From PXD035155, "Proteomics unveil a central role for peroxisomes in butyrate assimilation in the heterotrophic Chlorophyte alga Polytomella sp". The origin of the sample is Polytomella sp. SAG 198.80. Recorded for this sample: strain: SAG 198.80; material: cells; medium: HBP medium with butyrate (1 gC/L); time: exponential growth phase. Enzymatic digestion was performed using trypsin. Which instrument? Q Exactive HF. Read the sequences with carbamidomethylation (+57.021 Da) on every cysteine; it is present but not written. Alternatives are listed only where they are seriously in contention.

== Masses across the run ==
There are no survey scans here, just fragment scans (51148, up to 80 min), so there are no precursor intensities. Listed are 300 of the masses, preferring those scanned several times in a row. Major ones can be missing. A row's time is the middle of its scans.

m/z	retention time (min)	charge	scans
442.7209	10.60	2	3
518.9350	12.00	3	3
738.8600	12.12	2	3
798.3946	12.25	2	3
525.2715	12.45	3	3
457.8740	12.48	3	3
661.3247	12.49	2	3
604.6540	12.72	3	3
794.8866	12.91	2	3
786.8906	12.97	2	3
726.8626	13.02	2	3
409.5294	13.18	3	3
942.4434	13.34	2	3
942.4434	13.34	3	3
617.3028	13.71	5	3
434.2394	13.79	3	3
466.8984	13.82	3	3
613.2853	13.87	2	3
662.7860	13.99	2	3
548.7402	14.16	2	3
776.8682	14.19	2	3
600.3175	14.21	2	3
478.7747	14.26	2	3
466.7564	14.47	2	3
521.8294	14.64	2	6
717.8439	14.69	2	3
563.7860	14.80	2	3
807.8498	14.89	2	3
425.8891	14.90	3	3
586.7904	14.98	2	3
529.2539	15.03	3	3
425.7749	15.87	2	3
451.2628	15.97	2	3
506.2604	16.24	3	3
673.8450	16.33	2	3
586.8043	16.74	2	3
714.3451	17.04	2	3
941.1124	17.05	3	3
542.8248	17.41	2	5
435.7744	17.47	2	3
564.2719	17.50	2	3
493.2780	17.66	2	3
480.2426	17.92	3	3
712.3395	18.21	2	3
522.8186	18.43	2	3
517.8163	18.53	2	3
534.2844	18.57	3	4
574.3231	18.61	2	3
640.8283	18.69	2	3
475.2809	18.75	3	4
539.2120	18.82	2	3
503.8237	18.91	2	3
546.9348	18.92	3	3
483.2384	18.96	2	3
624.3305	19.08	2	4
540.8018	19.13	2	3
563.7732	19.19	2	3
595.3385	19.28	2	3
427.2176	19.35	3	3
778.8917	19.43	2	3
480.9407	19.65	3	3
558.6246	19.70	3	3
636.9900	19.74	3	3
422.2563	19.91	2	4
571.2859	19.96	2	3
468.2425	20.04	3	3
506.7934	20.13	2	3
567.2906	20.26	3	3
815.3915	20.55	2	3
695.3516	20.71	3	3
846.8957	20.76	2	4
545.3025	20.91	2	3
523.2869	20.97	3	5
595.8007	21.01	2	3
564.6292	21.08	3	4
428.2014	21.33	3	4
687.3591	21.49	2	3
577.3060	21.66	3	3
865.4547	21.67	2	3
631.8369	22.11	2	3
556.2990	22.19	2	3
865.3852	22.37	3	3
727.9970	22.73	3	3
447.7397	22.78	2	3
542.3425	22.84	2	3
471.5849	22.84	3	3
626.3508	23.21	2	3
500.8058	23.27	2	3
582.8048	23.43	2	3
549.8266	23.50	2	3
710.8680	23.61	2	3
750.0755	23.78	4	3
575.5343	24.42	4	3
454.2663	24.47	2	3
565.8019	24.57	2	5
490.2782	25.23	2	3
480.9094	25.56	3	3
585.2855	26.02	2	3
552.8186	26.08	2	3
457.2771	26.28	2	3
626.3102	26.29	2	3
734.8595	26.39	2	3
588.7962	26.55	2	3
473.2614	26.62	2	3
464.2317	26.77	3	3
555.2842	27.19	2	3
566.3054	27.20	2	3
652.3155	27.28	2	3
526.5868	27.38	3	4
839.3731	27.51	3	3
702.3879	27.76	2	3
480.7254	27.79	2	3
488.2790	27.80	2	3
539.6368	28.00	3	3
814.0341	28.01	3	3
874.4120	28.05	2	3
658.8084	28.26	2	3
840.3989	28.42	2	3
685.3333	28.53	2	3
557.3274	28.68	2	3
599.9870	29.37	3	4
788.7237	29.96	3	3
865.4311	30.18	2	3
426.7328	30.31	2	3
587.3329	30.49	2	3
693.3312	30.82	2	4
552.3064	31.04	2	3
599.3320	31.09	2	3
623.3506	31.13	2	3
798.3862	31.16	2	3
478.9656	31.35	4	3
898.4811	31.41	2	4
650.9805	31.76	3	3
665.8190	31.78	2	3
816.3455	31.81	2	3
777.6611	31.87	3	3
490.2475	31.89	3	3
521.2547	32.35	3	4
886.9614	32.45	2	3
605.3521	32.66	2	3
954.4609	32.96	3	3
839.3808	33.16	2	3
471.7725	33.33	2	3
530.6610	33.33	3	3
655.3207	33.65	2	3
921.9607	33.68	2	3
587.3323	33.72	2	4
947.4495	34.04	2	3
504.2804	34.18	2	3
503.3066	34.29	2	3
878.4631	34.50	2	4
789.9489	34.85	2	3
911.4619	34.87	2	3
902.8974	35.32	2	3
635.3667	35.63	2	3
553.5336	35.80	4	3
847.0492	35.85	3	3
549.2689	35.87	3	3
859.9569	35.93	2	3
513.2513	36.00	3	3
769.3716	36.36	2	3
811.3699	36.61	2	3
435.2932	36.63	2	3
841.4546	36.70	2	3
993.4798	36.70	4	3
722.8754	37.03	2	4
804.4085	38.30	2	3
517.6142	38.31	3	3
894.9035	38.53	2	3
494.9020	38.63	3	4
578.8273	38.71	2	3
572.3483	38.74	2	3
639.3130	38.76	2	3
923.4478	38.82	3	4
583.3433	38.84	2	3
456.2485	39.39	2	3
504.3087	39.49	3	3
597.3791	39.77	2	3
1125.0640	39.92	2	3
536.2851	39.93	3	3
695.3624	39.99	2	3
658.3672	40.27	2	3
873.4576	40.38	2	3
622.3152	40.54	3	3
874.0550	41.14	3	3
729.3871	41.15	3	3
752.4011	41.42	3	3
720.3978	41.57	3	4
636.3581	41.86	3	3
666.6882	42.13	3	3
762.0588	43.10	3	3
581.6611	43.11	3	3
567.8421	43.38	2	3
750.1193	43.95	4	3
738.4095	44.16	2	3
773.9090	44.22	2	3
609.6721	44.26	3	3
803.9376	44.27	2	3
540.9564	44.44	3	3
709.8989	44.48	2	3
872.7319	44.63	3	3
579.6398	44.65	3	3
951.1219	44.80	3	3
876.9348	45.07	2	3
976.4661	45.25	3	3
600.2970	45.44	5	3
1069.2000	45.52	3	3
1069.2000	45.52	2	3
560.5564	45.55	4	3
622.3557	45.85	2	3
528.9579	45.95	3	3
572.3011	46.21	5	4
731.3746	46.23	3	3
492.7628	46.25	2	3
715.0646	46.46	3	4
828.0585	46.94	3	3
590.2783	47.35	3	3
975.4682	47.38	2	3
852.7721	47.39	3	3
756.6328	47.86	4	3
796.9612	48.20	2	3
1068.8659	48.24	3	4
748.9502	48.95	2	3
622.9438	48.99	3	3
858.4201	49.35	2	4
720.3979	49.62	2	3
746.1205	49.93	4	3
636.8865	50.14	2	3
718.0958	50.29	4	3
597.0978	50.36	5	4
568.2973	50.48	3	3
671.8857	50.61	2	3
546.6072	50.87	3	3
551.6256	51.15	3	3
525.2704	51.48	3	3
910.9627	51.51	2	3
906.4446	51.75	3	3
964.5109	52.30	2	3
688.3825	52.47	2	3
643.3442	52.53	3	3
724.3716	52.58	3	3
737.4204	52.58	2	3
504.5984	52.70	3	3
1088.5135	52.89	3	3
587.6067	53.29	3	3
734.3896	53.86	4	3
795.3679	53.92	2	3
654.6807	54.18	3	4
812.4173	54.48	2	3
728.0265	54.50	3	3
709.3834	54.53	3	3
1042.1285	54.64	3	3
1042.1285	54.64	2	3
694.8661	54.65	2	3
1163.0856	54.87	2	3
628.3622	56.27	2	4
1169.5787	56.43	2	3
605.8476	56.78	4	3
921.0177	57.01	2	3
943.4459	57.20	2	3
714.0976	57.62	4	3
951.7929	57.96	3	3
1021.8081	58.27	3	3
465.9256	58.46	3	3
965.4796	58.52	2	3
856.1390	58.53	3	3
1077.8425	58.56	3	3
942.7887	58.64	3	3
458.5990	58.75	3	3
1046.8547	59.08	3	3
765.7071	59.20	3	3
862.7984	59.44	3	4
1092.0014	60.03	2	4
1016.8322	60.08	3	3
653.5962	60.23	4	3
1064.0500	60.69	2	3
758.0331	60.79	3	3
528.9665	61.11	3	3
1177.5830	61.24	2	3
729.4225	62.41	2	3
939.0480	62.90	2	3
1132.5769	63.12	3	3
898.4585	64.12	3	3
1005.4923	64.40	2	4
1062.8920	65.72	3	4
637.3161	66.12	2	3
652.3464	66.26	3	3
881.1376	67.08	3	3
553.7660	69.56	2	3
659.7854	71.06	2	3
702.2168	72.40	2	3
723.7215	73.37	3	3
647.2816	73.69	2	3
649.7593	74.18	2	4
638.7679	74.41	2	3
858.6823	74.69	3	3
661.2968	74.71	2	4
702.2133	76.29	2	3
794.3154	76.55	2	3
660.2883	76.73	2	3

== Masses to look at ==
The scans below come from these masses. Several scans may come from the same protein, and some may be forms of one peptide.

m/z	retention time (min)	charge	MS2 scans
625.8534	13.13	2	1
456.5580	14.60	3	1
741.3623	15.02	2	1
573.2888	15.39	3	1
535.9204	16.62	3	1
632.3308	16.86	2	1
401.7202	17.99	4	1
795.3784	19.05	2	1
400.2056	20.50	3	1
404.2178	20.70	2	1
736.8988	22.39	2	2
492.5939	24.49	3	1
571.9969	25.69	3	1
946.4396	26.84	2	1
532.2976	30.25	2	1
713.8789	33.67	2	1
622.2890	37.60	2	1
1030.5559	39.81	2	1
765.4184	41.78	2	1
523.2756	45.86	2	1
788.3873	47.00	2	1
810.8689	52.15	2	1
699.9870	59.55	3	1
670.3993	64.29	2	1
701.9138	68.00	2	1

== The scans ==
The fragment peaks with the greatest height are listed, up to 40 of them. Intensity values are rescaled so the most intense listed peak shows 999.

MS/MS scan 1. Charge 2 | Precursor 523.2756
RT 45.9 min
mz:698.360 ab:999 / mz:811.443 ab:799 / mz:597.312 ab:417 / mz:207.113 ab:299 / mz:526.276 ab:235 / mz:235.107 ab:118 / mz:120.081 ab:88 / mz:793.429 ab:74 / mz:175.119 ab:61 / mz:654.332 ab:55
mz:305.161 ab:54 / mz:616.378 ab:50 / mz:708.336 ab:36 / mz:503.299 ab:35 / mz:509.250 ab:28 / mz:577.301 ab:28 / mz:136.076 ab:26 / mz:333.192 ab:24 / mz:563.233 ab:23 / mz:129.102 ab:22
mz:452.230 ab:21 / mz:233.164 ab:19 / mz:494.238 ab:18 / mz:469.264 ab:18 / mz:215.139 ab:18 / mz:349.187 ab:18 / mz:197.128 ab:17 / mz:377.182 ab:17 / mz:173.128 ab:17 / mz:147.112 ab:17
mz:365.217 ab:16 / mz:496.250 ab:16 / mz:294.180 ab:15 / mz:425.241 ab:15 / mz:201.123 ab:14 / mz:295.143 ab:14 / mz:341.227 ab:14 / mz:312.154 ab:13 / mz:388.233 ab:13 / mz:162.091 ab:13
Fragment annotation:
120.081  imm(F)
175.119  y1
197.128  int(LT-H2O)
207.113  a2
215.139  int(LT)
235.107  b2
295.143  int(FF)
305.161  y2-NH3
377.182  int(TAGF)
452.230  y3-NH3
509.250  y4-NH3
526.276  y4
577.301  b6
597.312  y5
698.360  y6
793.429  y7-H2O
811.443  y7
Match: SFLTAGFFR (0.99)
Source protein: PH domain-containing protein (PPAR00522_LOCUS9762, A0A7S0UZ79, Polytomella parva)

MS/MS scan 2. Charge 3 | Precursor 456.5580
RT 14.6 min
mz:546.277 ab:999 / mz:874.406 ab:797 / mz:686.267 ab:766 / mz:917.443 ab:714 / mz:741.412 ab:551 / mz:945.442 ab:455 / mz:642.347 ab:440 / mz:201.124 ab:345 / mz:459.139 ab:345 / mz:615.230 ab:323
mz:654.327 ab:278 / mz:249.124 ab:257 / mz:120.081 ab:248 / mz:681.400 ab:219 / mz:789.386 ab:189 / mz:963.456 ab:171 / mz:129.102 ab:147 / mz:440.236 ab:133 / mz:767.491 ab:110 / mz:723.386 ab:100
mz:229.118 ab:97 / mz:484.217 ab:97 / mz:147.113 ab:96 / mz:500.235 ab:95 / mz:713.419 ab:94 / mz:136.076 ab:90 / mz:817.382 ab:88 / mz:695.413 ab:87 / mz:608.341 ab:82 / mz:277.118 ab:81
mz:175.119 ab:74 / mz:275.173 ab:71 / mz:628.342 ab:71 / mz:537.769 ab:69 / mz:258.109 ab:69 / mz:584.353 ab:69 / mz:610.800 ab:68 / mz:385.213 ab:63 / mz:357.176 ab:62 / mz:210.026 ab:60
Fragment annotation:
120.081  imm(F)
129.102  y1-H2O
136.076  imm(Y)
147.113  y1
201.124  y2-NH3
249.124  a2
275.173  y3
277.118  b2
440.236  y8(2+)
484.217  int(PDRD)
537.769  y10-NH3(2+)
546.277  y10(2+)
608.341  y6
610.800  y11(2+)
Match: FEPDRDLGYGAK (0.99)
Source protein: ENTH domain-containing protein (PPAR00522_LOCUS11128, A0A7S0UXI3, Polytomella parva)

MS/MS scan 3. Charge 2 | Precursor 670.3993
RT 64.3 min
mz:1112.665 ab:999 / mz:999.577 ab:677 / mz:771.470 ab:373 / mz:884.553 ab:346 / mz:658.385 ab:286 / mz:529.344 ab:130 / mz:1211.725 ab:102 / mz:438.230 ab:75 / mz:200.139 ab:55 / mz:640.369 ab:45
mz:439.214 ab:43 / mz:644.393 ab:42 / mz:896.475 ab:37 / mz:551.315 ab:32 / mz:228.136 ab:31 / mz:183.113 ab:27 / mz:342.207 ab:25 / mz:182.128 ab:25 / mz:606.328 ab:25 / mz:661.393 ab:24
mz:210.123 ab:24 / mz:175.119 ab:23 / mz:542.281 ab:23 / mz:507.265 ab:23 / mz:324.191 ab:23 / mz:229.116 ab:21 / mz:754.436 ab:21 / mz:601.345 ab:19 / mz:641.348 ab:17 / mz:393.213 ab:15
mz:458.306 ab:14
Fragment annotation:
175.119  y1
200.139  a2
210.123  b2-H2O
228.136  b2
229.116  int(ID)
324.191  b3-NH3
438.230  b4-H2O
439.214  b4-NH3
458.306  y4
529.344  y5
551.315  b5-H2O
640.369  y6-H2O
658.385  y6
661.393  p-H2O(2+)
754.436  y7-NH3
771.470  y7
884.553  y8
999.577  y9
1112.665  y10
1211.725  y11
Match: QVIDLIEAVLAR (0.99)
Source protein: Uncharacterized protein (PPAR00522_LOCUS20328, A0A7S0YP68, Polytomella parva)

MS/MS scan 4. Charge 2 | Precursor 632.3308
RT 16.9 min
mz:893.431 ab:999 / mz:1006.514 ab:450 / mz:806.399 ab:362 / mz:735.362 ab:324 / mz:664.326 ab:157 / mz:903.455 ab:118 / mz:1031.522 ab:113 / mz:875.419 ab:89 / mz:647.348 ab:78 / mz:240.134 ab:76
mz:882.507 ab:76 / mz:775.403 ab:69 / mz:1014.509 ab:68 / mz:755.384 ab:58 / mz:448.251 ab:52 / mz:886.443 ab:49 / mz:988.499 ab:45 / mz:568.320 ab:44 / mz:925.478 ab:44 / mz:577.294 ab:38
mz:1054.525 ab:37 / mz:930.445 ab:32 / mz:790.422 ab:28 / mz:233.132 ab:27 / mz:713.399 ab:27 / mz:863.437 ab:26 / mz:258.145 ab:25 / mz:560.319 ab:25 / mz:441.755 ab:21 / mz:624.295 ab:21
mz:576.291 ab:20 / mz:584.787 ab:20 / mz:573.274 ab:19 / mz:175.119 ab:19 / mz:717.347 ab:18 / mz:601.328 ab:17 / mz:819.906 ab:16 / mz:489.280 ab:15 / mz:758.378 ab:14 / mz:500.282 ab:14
Fragment annotation:
175.119  y1
240.134  b3-H2O
258.145  b3
448.251  y4
577.294  y5
664.326  y6
717.347  y7-H2O
735.362  y7
806.399  y8
875.419  y9-H2O
893.431  y9
988.499  y10-H2O
1006.514  y10
Match: GTVLSAASESVSR (0.99)
Source protein: SET domain-containing protein (PPAR00522_LOCUS8263, A0A7S0YEG9, Polytomella parva)

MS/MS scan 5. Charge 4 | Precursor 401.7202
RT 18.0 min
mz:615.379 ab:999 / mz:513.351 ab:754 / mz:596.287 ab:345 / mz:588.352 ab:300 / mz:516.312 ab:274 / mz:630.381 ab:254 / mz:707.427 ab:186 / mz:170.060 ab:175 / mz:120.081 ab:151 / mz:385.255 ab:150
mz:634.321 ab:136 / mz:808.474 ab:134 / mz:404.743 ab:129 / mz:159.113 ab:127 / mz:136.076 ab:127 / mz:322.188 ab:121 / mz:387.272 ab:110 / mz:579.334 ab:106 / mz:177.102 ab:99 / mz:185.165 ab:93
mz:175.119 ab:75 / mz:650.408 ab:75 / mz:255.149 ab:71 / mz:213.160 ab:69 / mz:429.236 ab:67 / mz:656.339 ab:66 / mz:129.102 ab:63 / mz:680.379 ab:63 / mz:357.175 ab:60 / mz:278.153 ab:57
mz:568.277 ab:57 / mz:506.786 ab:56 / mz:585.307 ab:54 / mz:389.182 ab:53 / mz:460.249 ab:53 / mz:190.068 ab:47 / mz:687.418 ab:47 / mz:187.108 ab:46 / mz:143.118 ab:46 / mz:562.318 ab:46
Fragment annotation:
120.081  imm(F)
129.102  y1-H2O
136.076  imm(Y)
185.165  a2
213.160  b2
404.743  y7(2+)
429.236  b4
506.786  y9(2+)
513.351  y4
650.408  y5
707.427  y6
808.474  y7
Match: VLTDYGFTGHPLRK (0.99)
Source protein: NADH:ubiquinone oxidoreductase 30kDa subunit domain-containing protein (PPAR00522_LOCUS17998, A0A7S0VFV2, Polytomella parva)

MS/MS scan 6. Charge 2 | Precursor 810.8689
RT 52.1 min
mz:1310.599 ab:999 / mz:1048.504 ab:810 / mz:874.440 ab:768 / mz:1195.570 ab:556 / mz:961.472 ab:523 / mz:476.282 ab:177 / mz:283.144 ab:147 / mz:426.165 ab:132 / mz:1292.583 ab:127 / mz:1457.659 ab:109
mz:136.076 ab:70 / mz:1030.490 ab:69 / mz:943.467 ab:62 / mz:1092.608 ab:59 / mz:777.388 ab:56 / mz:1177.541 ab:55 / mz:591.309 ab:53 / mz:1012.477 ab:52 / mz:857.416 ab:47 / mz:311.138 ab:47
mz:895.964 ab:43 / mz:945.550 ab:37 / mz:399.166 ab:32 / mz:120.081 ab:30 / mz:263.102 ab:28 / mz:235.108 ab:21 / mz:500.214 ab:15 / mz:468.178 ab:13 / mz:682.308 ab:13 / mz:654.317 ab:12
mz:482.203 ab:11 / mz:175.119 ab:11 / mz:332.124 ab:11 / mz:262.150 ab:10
Fragment annotation:
120.081  imm(F)
136.076  imm(Y)
175.119  y1
235.108  int(FS)
262.150  y2
263.102  int(FD)
283.144  a2
311.138  b2
399.166  int(PWD)
426.165  b3
476.282  y4
500.214  int(PWDT)
591.309  y5
777.388  y6
857.416  y7-NH3
874.440  y7
943.467  y8-H2O
961.472  y8
1030.490  y9-H2O
1048.504  y9
1195.570  y10
1292.583  y11-H2O
1310.599  y11
1457.659  y12
Match: YFDFSSPWDTLSR (0.99)
Source protein: NADH:ubiquinone oxidoreductase 30kDa subunit domain-containing protein (PPAR00522_LOCUS17998, A0A7S0VFV2, Polytomella parva)

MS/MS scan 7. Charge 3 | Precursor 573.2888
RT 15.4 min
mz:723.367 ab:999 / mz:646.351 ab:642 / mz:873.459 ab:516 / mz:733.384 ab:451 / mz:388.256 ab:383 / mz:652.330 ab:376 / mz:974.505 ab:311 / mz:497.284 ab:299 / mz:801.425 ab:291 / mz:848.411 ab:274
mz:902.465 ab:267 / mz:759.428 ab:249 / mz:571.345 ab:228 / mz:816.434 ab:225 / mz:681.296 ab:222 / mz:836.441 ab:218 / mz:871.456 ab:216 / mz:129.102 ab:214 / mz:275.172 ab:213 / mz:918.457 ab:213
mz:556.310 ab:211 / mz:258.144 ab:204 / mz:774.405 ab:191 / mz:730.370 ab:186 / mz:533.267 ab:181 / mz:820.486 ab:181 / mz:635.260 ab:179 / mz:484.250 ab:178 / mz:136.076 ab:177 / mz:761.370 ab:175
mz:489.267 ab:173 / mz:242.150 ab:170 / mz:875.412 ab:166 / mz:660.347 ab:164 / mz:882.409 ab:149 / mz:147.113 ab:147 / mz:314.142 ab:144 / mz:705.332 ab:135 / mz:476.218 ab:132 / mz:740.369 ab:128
Fragment annotation:
129.102  y1-H2O
136.076  imm(Y)
147.113  y1
476.218  b4
489.267  y4
652.330  y5
723.367  y6
882.409  b7
Match: KMTDKDYIAYDNIK (0.90)
Source protein: NADH:ubiquinone oxidoreductase 30kDa subunit domain-containing protein (PPAR00522_LOCUS17998, A0A7S0VFV2, Polytomella parva)

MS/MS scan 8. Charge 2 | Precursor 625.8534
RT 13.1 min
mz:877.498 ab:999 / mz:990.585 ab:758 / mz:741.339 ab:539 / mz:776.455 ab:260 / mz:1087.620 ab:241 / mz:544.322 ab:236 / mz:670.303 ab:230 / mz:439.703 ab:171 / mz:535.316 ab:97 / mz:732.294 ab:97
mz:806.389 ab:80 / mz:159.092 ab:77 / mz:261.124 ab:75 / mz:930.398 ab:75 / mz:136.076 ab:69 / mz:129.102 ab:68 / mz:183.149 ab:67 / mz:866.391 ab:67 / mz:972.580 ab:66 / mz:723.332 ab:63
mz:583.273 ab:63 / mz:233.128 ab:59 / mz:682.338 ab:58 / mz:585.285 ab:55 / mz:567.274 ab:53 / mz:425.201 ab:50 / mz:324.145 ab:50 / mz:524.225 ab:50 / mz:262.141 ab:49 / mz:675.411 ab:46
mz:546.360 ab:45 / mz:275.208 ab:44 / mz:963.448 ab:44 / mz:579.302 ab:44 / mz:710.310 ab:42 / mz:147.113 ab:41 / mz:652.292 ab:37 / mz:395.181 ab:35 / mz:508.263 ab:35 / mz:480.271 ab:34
Fragment annotation: no assignments
Match: no confident match
Part of the spectrum fits: LAWHASGTYDK [z=2] - y1 147.113, y2 262.141, y3 425.201, b4 508.263, b5 579.302, y5 583.273, y6 670.303, y7 741.339

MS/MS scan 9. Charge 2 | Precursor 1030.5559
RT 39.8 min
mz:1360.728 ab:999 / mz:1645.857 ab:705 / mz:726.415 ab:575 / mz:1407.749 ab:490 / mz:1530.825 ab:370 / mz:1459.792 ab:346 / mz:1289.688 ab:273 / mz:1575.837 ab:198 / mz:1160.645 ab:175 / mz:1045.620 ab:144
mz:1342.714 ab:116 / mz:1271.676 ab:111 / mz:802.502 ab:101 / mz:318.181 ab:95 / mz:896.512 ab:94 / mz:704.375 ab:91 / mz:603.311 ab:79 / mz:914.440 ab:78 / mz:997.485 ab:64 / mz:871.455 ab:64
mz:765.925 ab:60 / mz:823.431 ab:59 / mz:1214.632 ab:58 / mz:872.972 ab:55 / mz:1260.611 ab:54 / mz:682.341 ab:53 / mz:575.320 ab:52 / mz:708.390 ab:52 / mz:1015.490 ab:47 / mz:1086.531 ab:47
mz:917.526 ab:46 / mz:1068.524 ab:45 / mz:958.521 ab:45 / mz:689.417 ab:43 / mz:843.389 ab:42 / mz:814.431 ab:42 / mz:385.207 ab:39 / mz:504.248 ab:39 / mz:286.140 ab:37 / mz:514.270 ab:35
Fragment annotation:
286.140  int(GID)
385.207  int(VGID)
704.375  y14(2+)
726.415  y7
896.512  y9
1407.749  y14
1575.837  y16
Match: VVGIDPAPGDELGIPNGPTIK picked at isotope +1 (0.60)
Source protein: Large ribosomal subunit protein bL21m (PPAR00522_LOCUS7026, A0A7S0USA9, Polytomella parva), if the peptide is right

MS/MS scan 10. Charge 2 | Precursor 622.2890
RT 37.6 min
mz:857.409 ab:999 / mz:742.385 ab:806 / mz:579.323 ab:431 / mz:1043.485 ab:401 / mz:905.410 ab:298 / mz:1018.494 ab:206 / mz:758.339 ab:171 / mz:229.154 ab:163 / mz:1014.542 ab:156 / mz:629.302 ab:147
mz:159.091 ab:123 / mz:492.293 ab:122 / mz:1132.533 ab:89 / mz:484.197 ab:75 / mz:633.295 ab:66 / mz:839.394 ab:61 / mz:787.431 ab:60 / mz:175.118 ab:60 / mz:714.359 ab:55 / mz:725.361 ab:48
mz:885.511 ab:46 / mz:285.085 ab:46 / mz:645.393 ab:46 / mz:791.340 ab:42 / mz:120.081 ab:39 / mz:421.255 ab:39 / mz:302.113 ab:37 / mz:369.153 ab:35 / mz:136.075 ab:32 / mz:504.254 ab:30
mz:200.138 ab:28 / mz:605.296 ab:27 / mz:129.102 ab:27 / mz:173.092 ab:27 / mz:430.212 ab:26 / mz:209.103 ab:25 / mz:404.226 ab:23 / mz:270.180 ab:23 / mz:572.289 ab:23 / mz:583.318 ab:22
Fragment annotation:
120.081  imm(F)
136.075  imm(Y)
159.091  imm(W)
173.092  a2
175.118  y1
302.113  int(WD)
369.153  b3-H2O
404.226  y3-NH3
421.255  y3
492.293  y4
579.323  y5
725.361  y6-NH3
742.385  y6
839.394  y7-H2O
857.409  y7
1043.485  y8
Match: EAWDYSAFVR (0.99)
Source protein: ENTH domain-containing protein (PPAR00522_LOCUS11128, A0A7S0UXI3, Polytomella parva)

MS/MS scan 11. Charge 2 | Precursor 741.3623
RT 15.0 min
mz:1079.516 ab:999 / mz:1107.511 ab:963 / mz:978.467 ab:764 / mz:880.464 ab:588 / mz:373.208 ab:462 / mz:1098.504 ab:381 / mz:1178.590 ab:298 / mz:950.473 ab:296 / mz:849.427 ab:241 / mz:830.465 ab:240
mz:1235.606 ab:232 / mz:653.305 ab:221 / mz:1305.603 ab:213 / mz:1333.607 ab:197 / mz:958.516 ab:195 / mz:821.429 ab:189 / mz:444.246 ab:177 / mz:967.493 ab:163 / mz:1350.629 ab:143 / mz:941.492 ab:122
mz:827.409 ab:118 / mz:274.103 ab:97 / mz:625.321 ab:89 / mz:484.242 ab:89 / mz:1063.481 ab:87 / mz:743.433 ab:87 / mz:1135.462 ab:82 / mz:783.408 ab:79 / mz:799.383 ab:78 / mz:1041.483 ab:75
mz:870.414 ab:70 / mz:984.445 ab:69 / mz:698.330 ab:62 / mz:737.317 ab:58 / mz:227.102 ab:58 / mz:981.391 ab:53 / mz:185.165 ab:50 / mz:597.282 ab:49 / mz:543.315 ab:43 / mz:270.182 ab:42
Fragment annotation:
373.208  y3
444.246  y4
543.315  y5
743.433  y7
830.465  y8
941.492  y9-NH3
958.516  y9
1178.590  y11
Match: TSDGYQSSLVAPEK (0.99)
Source protein: PH domain-containing protein (PPAR00522_LOCUS9762, A0A7S0UZ79, Polytomella parva)

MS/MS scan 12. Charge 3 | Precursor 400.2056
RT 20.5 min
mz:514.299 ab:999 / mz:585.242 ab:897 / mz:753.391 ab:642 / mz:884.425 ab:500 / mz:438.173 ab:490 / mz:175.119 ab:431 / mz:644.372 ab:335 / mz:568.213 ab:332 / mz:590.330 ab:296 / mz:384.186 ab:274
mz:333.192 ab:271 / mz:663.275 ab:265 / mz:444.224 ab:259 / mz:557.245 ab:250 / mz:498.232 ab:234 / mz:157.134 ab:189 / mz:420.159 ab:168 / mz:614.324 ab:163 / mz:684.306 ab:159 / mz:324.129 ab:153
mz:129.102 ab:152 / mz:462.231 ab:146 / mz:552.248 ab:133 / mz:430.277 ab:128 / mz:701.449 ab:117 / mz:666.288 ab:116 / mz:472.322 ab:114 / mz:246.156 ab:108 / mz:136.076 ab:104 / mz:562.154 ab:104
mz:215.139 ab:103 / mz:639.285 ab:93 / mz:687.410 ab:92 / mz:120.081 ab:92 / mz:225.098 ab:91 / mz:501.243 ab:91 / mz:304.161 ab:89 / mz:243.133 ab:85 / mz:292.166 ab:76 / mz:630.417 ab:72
Fragment annotation:
129.102  y1-H2O
136.076  imm(Y)
157.134  a2
333.192  y2
444.224  y3-H2O
462.231  y3
498.232  y7-H2O(2+)
552.248  int(EMYK)
590.330  y4
753.391  y5
884.425  y6
Match: ALEMYKEWK picked at isotope +1 (0.99)
Source protein: Mitochondrial ATP synthase subunit ASA9 (E6PBK9, Polytomella parva)

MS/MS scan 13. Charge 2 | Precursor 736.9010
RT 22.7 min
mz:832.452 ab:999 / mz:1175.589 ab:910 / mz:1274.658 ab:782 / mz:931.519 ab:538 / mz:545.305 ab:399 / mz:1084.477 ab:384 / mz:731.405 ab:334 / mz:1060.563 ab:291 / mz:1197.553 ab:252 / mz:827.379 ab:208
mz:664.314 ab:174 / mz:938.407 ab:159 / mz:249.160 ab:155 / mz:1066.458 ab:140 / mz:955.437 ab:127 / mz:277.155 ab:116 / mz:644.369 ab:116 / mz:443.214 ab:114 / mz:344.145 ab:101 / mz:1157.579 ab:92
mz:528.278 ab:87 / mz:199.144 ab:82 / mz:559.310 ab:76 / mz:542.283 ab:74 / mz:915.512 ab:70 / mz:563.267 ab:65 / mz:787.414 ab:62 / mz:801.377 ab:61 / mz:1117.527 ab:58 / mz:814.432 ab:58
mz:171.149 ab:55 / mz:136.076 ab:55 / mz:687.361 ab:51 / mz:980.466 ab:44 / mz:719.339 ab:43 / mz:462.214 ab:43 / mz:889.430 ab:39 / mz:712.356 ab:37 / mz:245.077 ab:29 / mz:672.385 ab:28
Fragment annotation:
171.149  a2
199.144  b2
245.077  int(DE)
344.145  int(VDE)
443.214  int(VVDE)
528.278  y5-NH3
542.283  b5
545.305  y5
644.369  y6
687.361  y13(2+)
731.405  y7
832.452  y8
931.519  y9
1060.563  y10
1157.579  y11-H2O
1175.589  y11
1274.658  y12
Match: VVVDEVTSVPSVSR (0.99)
Source protein: NADH:ubiquinone oxidoreductase 30kDa subunit domain-containing protein (PPAR00522_LOCUS17998, A0A7S0VFV2, Polytomella parva)

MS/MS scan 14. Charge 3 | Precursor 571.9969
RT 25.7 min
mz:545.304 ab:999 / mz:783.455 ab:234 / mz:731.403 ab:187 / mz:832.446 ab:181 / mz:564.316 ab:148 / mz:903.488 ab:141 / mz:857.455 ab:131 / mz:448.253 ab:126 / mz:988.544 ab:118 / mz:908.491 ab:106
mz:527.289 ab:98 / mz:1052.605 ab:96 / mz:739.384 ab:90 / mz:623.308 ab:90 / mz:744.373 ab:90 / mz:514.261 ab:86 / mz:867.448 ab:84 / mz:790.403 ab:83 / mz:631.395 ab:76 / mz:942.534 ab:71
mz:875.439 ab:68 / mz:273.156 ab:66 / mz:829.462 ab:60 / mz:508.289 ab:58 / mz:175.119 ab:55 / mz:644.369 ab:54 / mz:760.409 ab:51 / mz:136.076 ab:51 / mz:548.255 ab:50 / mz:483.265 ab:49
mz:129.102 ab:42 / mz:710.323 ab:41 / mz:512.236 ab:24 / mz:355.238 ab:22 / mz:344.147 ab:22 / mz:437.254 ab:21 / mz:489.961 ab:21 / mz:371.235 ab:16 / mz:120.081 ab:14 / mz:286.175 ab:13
Against scan 13, this peptide measures about 241.18 Da heavier. The peaks in common include scan 13's y5, y6, y7 and y8. Shifted by that mass: scan 13's b5 to 783.455 (b7 here).
Fragment annotation:
175.119  y1
273.156  y5(2+)
344.147  int(VDE)
448.253  y4
527.289  y5-H2O
545.304  y5
644.369  y6
731.403  y7
783.455  b7
832.446  y8
1052.605  b10-H2O
Match: IKVVVDEVTSVPSVSR (0.90)
Source protein: NADH:ubiquinone oxidoreductase 30kDa subunit domain-containing protein (PPAR00522_LOCUS17998, A0A7S0VFV2, Polytomella parva)

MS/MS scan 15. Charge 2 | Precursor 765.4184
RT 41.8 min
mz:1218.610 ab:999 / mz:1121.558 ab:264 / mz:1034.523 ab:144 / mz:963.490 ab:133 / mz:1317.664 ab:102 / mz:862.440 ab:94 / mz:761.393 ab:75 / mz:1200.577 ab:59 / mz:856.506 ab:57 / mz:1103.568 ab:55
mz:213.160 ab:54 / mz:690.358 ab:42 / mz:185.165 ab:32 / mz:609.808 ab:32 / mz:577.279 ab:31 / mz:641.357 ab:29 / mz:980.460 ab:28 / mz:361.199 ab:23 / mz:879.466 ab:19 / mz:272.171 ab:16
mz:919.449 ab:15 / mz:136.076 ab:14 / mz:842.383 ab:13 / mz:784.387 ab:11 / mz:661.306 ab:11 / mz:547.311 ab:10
Fragment annotation:
185.165  a2
213.160  b2
361.199  y2
609.808  y11(2+)
690.358  y5
761.393  y6
862.440  y7
963.490  y8
1034.523  y9
1121.558  y10
1218.610  y11
Match: IVVPSATTALSEWR (0.99)
Source protein: PH domain-containing protein (PPAR00522_LOCUS9762, A0A7S0UZ79, Polytomella parva)

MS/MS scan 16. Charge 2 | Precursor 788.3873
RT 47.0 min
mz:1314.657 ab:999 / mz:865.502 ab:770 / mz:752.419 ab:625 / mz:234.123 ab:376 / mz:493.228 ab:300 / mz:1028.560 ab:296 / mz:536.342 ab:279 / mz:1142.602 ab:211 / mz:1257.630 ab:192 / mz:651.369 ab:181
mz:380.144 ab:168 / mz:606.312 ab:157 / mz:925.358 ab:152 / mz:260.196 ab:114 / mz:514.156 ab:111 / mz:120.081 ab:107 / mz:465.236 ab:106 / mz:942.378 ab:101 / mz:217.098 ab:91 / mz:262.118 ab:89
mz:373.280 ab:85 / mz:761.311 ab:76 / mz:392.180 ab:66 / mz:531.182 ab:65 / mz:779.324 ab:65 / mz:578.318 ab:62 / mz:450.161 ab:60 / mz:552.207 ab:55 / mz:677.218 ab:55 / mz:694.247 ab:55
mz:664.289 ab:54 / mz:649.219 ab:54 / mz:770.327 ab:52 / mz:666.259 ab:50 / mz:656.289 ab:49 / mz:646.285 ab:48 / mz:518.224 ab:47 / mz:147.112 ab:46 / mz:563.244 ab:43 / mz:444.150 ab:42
Fragment annotation:
120.081  imm(F)
147.112  y1
234.123  a2
260.196  y2
262.118  b2
373.280  y3
380.144  int(TDY)
392.180  int(DYI)
450.161  int(GDNY)
493.228  int(YLTD)
531.182  b5-NH3
536.342  y4
651.369  y5
694.247  b6-NH3
752.419  y6
865.502  y7
1028.560  y8
1142.602  y9
1257.630  y10
1314.657  y11
Match: NFGDNYLTDYIIK (0.99)
Source protein: NADH:ubiquinone oxidoreductase 30kDa subunit domain-containing protein (PPAR00522_LOCUS17998, A0A7S0VFV2, Polytomella parva)

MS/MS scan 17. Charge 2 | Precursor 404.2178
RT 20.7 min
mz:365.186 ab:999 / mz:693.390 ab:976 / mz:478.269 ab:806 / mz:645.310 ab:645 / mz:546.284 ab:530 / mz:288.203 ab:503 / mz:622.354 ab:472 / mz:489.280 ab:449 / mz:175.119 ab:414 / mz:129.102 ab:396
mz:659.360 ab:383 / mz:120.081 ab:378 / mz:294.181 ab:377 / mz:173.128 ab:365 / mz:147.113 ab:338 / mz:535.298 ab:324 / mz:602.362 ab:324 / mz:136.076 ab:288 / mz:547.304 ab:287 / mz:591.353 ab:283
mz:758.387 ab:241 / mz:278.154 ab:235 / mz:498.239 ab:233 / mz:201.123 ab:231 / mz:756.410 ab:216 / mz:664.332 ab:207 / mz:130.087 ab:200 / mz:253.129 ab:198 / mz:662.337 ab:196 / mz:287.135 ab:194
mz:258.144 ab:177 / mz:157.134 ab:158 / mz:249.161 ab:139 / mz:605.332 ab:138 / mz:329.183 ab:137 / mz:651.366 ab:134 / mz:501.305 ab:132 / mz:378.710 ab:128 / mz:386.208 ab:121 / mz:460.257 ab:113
Fragment annotation:
129.102  y1-H2O
130.087  y1-NH3
147.113  y1
278.154  y2
365.186  y3
460.257  y4-H2O
478.269  y4
591.353  y5
Match: ESLLSMK (0.90)
Source protein: PH domain-containing protein (PPAR00522_LOCUS9762, A0A7S0UZ79, Polytomella parva)

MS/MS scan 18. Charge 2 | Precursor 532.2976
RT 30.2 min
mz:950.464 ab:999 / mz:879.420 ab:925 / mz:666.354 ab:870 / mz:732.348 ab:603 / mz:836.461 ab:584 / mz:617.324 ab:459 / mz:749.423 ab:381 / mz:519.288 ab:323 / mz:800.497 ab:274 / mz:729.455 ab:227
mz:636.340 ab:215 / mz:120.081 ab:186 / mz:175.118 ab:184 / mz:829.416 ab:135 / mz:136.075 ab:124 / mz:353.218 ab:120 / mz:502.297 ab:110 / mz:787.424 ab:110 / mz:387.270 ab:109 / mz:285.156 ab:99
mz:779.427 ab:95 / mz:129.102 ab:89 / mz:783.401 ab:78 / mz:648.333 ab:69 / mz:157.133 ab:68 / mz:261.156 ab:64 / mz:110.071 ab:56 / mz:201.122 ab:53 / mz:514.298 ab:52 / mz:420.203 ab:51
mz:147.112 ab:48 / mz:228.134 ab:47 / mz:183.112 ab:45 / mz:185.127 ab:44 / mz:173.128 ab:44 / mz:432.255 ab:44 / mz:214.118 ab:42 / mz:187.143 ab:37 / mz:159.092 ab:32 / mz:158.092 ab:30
Fragment annotation:
120.081  imm(F)
158.092  y1-NH3
175.118  y1
228.134  b2
285.156  b3
432.255  y4
519.288  y5
666.354  y6
836.461  y8
Match: LNGLFSAVSR (0.99)
Source protein: ENTH domain-containing protein (PPAR00522_LOCUS11128, A0A7S0UXI3, Polytomella parva)

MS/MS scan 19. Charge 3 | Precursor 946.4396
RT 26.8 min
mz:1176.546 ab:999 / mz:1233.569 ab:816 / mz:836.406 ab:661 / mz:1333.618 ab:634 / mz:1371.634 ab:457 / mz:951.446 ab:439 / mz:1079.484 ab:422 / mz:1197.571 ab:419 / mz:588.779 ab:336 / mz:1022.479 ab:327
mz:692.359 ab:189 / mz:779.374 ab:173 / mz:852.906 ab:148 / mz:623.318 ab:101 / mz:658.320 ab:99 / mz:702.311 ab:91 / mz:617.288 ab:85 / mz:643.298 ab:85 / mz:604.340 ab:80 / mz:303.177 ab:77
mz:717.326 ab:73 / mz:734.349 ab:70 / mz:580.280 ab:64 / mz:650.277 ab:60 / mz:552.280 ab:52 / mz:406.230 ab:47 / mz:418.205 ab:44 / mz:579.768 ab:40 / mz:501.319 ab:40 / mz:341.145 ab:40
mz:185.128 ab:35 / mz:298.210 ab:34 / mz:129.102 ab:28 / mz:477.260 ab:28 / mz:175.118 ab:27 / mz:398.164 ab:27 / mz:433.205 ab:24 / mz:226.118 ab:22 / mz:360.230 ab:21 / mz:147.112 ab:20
Fragment annotation:
129.102  y1-H2O
147.112  y1
226.118  int(PGA)
341.145  int(PGAD)
398.164  int(PGADG)
406.230  y4
477.260  y5
552.280  int(KEFF)
579.768  y14-H2O(2+)
588.779  y14(2+)
617.288  y15(2+)
623.318  b5
692.359  y8
779.374  y9
836.406  y10
951.446  y11
1022.479  y12
1079.484  y13
1176.546  y14
1233.569  y15
Match: AKEFFPSFGSSSSAATGPGADGSGASASATK picked at isotope +2 (0.90)
Source protein: PH domain-containing protein (PPAR00522_LOCUS9762, A0A7S0UZ79, Polytomella parva)

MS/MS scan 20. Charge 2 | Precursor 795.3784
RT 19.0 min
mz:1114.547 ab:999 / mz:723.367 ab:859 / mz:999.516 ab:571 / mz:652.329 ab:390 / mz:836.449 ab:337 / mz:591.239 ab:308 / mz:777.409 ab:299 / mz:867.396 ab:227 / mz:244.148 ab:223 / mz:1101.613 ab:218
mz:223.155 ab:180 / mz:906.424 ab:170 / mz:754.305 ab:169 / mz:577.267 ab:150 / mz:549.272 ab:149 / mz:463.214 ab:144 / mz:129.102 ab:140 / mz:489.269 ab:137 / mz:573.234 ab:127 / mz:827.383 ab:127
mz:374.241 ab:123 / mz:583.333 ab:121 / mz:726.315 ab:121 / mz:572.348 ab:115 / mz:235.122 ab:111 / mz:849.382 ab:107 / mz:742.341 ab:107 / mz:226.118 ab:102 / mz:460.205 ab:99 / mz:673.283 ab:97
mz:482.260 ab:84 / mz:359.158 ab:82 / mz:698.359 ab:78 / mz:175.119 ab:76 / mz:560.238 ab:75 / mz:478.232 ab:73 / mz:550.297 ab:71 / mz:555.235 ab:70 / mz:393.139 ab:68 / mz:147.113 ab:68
Against scan 7, this peptide measures about 128.10 Da lighter. Shared peaks include scan 7's y1, y4, y5 and y6. Shifted by that mass: scan 7's b7 to 754.305 (b6 here).
Fragment annotation:
129.102  y1-H2O
147.113  y1
359.158  int(DKD)
374.241  y3
393.139  int(YDN)
460.205  int(TDKD)
489.269  y4
573.234  b5-H2O
591.239  b5
652.329  y5
723.367  y6
726.315  a6
754.305  b6
836.449  y7
849.382  b7-H2O
867.396  b7
999.516  y8
1114.547  y9
Match: MTDKDYIAYDNIK (0.99)
Source protein: NADH:ubiquinone oxidoreductase 30kDa subunit domain-containing protein (PPAR00522_LOCUS17998, A0A7S0VFV2, Polytomella parva)

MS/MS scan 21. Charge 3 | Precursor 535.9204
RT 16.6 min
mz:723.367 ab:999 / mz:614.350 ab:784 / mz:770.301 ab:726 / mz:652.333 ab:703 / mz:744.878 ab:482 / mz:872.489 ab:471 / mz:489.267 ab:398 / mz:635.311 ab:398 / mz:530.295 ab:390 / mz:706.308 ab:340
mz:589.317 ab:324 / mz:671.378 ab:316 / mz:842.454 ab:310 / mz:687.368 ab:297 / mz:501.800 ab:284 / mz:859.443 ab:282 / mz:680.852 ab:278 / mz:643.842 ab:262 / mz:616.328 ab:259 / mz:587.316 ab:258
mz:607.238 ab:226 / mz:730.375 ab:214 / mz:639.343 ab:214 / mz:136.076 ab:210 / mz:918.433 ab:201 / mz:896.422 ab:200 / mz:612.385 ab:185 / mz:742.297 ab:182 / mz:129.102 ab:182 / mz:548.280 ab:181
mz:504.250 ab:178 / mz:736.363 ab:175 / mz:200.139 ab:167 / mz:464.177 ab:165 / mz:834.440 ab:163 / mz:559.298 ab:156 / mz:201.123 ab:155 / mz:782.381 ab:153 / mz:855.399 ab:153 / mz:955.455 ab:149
Compared with scan 20, the neutral mass is about 16.00 Da heavier. The peaks in common include scan 20's y4, y5 and y6. Moved by the same mass: that scan's b5 to 607.238, b6 to 770.301.
Fragment annotation:
129.102  y1-H2O
136.076  imm(Y)
464.177  int(AYDN)
489.267  y4
607.238  b5
635.311  y5-NH3
652.333  y5
706.308  b6-CH4SO
723.367  y6
770.301  b6
Match: M(ox)TDKDYIAYDNIK (0.90)
Source protein: NADH:ubiquinone oxidoreductase 30kDa subunit domain-containing protein (PPAR00522_LOCUS17998, A0A7S0VFV2, Polytomella parva)

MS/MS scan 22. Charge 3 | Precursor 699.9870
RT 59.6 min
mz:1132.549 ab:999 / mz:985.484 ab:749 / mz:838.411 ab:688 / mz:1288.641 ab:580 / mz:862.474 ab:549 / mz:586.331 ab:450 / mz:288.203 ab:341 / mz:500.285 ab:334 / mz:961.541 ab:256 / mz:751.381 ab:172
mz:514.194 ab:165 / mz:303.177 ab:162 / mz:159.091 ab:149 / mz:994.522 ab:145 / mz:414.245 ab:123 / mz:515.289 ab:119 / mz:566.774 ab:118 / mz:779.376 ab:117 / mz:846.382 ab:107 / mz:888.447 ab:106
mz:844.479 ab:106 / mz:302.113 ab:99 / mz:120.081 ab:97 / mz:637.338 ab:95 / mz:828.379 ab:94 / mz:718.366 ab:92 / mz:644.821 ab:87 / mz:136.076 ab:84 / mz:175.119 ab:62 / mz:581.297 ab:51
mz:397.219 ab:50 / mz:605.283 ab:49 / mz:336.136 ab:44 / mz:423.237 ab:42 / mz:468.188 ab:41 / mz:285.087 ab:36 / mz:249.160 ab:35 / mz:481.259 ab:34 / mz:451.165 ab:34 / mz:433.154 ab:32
Fragment annotation:
120.081  imm(F)
159.091  imm(W)
175.119  y1
288.203  y2
302.113  int(WD)
336.136  int(MFG)
433.154  int(WDM)
451.165  int(DMFG)
500.285  y4
514.194  b4-H2O
566.774  y9(2+)
637.338  y5
644.821  y11(2+)
718.366  y12(2+)
751.381  y6
838.411  y7
985.484  y8
1132.549  y9
1288.641  y11
Match: ETWDMFGVFFSNHPDLR (0.99)
Source protein: NADH:ubiquinone oxidoreductase 30kDa subunit domain-containing protein (PPAR00522_LOCUS17998, A0A7S0VFV2, Polytomella parva)

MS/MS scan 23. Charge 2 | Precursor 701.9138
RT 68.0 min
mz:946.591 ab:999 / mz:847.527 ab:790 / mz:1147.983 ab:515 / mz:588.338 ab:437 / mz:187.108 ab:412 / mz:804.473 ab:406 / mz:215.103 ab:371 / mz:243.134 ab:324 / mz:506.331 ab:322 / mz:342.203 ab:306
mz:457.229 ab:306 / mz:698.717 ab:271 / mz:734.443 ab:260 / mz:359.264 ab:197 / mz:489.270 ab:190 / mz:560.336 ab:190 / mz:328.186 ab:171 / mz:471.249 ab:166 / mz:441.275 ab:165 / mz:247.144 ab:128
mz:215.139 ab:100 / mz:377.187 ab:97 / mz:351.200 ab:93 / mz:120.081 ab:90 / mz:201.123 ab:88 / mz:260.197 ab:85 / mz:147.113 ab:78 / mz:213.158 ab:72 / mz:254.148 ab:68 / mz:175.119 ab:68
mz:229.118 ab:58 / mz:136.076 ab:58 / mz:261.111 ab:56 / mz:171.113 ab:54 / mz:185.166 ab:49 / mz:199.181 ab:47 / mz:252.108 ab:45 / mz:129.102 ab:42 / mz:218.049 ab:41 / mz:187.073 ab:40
Fragment annotation:
120.081  imm(F)
129.102  y1-H2O
147.113  y1
185.166  int(VI-CO)
187.108  a2
201.123  int(EV-CO)
213.158  int(VI)
215.103  b2
215.139  int(IE-CO)
229.118  int(EV)
243.134  int(IE)
247.144  int(VF)
260.197  y2
328.186  b3
342.203  int(VIE)
359.264  y3
457.229  b4
489.270  int(LEVF)
506.331  y4
734.443  y6
847.527  y7
946.591  y8
Match: DVIEVLEVFVLK (0.99)
Source protein: SET domain-containing protein (PPAR00522_LOCUS8263, A0A7S0YEG9, Polytomella parva)

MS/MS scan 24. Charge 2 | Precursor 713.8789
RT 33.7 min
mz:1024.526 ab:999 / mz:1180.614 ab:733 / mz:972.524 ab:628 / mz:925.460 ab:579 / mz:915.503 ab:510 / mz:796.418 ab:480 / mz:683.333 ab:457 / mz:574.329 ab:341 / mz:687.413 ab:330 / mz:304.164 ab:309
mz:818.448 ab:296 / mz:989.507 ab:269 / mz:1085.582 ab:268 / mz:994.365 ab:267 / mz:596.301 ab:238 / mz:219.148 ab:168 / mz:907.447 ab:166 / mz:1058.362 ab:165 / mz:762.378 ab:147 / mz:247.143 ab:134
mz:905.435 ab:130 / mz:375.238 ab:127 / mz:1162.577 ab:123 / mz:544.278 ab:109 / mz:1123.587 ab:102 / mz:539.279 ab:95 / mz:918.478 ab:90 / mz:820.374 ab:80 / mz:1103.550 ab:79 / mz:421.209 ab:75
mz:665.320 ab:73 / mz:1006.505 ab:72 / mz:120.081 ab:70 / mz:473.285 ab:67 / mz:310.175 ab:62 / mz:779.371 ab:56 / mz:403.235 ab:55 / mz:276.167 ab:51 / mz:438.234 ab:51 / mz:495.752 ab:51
Fragment annotation:
120.081  imm(F)
219.148  a2
247.143  b2
276.167  a3
304.164  b3
310.175  y2
375.238  a4
403.235  b4
421.209  y3-NH3
438.234  y3
539.279  y4
596.301  y5
665.320  y6-H2O
683.333  y6
796.418  y7
907.447  y8-H2O
925.460  y8
1006.505  y9-H2O
1024.526  y9
1123.587  y10
1180.614  y11
Match: VFGVVELSGTQYK (0.99)
Source protein: Large ribosomal subunit protein bL21m (PPAR00522_LOCUS7026, A0A7S0USA9, Polytomella parva)

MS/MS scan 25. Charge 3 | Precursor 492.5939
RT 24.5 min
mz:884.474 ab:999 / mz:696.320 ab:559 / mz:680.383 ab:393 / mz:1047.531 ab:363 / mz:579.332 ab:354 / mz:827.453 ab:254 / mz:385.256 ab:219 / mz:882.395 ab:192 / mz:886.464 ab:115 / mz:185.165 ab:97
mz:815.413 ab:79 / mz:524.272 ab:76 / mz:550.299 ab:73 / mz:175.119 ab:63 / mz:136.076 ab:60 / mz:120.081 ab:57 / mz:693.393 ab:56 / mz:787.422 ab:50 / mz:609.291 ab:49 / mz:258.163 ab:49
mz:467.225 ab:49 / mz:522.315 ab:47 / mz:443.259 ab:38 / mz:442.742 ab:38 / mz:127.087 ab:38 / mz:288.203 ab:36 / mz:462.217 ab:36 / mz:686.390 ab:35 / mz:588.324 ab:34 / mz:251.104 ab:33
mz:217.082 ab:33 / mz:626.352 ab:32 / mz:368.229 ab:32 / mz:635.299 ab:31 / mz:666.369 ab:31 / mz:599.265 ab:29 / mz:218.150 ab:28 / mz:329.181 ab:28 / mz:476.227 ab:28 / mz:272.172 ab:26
Compared with scan 5, the neutral mass is about 128.09 Da lighter. Moved by the same mass, divided by the ion's charge: that scan's y4 to 385.256 (y3 here), y5 to 522.315 (y4 here), y6 to 579.332 (y5 here), y7 to 680.383 (y6 here), y9(2+) to 442.742 (y8(2+) here).
Fragment annotation:
120.081  imm(F)
136.076  imm(Y)
175.119  y1
185.165  a2
217.082  int(TD)
288.203  y2
368.229  y3-NH3
385.256  y3
442.742  y8(2+)
522.315  y4
524.272  y9(2+)
579.332  y5
680.383  y6
827.453  y7
884.474  y8
1047.531  y9
Match: VLTDYGFTGHPLR (0.99)
Source protein: NADH:ubiquinone oxidoreductase 30kDa subunit domain-containing protein (PPAR00522_LOCUS17998, A0A7S0VFV2, Polytomella parva)
Probable second peptide in the scan: VWSFDEAK [z=2] - y2 218.150, y4 462.217, y5 609.291, y6 696.320, y7 882.395

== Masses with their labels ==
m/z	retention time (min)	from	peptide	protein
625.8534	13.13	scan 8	unassigned	-
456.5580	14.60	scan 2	FEPDRDLGYGAK	ENTH domain-containing protein (A0A7S0UXI3)
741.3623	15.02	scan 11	TSDGYQSSLVAPEK	PH domain-containing protein (A0A7S0UZ79)
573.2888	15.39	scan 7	KMTDKDYIAYDNIK	NADH:ubiquinone oxidoreductase 30kDa subunit domain-containing protein (A0A7S0VFV2)
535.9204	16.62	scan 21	M(ox)TDKDYIAYDNIK	NADH:ubiquinone oxidoreductase 30kDa subunit domain-containing protein (A0A7S0VFV2)
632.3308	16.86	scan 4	GTVLSAASESVSR	SET domain-containing protein (A0A7S0YEG9)
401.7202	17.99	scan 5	VLTDYGFTGHPLRK	NADH:ubiquinone oxidoreductase 30kDa subunit domain-containing protein (A0A7S0VFV2)
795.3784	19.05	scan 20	MTDKDYIAYDNIK	NADH:ubiquinone oxidoreductase 30kDa subunit domain-containing protein (A0A7S0VFV2)
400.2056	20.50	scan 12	ALEMYKEWK picked at isotope +1	Mitochondrial ATP synthase subunit ASA9 (E6PBK9)
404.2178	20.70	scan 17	ESLLSMK	PH domain-containing protein (A0A7S0UZ79)
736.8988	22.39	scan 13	VVVDEVTSVPSVSR	NADH:ubiquinone oxidoreductase 30kDa subunit domain-containing protein (A0A7S0VFV2)
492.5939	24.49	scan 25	VLTDYGFTGHPLR	NADH:ubiquinone oxidoreductase 30kDa subunit domain-containing protein (A0A7S0VFV2)
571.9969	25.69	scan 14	IKVVVDEVTSVPSVSR	NADH:ubiquinone oxidoreductase 30kDa subunit domain-containing protein (A0A7S0VFV2)
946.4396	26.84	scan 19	AKEFFPSFGSSSSAATGPGADGSGASASATK picked at isotope +2	PH domain-containing protein (A0A7S0UZ79)
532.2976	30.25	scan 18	LNGLFSAVSR	ENTH domain-containing protein (A0A7S0UXI3)
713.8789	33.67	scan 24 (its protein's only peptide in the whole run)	VFGVVELSGTQYK	Large ribosomal subunit protein bL21m (A0A7S0USA9) (rests on one peptide)
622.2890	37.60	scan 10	EAWDYSAFVR	ENTH domain-containing protein (A0A7S0UXI3)
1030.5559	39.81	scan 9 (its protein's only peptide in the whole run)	VVGIDPAPGDELGIPNGPTIK picked at isotope +1 (uncertain)	Large ribosomal subunit protein bL21m (A0A7S0USA9), if the peptide is right (rests on one peptide)
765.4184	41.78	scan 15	IVVPSATTALSEWR	PH domain-containing protein (A0A7S0UZ79)
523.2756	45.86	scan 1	SFLTAGFFR	PH domain-containing protein (A0A7S0UZ79)
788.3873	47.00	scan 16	NFGDNYLTDYIIK	NADH:ubiquinone oxidoreductase 30kDa subunit domain-containing protein (A0A7S0VFV2)
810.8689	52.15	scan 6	YFDFSSPWDTLSR	NADH:ubiquinone oxidoreductase 30kDa subunit domain-containing protein (A0A7S0VFV2)
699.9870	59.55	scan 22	ETWDMFGVFFSNHPDLR	NADH:ubiquinone oxidoreductase 30kDa subunit domain-containing protein (A0A7S0VFV2)
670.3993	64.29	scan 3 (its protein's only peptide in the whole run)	QVIDLIEAVLAR	Uncharacterized protein (A0A7S0YP68) (rests on one peptide)
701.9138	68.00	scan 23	DVIEVLEVFVLK	SET domain-containing protein (A0A7S0YEG9)

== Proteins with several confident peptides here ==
- Scans 1, 11, 15, 17 and 19: 5 peptides of PH domain-containing protein (PPAR00522_LOCUS9762, A0A7S0UZ79, Polytomella parva). These scans cover residues 66-72, 107-120, 181-194, 210-218 and 282-312 of its 484 residues.
- Scans 2, 10 and 18: 3 peptides of ENTH domain-containing protein (PPAR00522_LOCUS11128, A0A7S0UXI3, Polytomella parva). These scans cover residues 135-144, 162-173 and 272-281 of its 424 residues.
- Scans 4 and 23: 2 peptides of SET domain-containing protein (PPAR00522_LOCUS8263, A0A7S0YEG9, Polytomella parva). These scans cover residues 227-239 and 438-449 of its 617 residues.
- Scans 5, 6, 7, 13, 14, 16, 20, 21, 22 and 25: 9 peptides of NADH:ubiquinone oxidoreductase 30kDa subunit domain-containing protein (PPAR00522_LOCUS17998, A0A7S0VFV2, Polytomella parva). These scans cover residues 37-63, 145-160, 171-187, 189-202 and 234-246 of its 246 residues.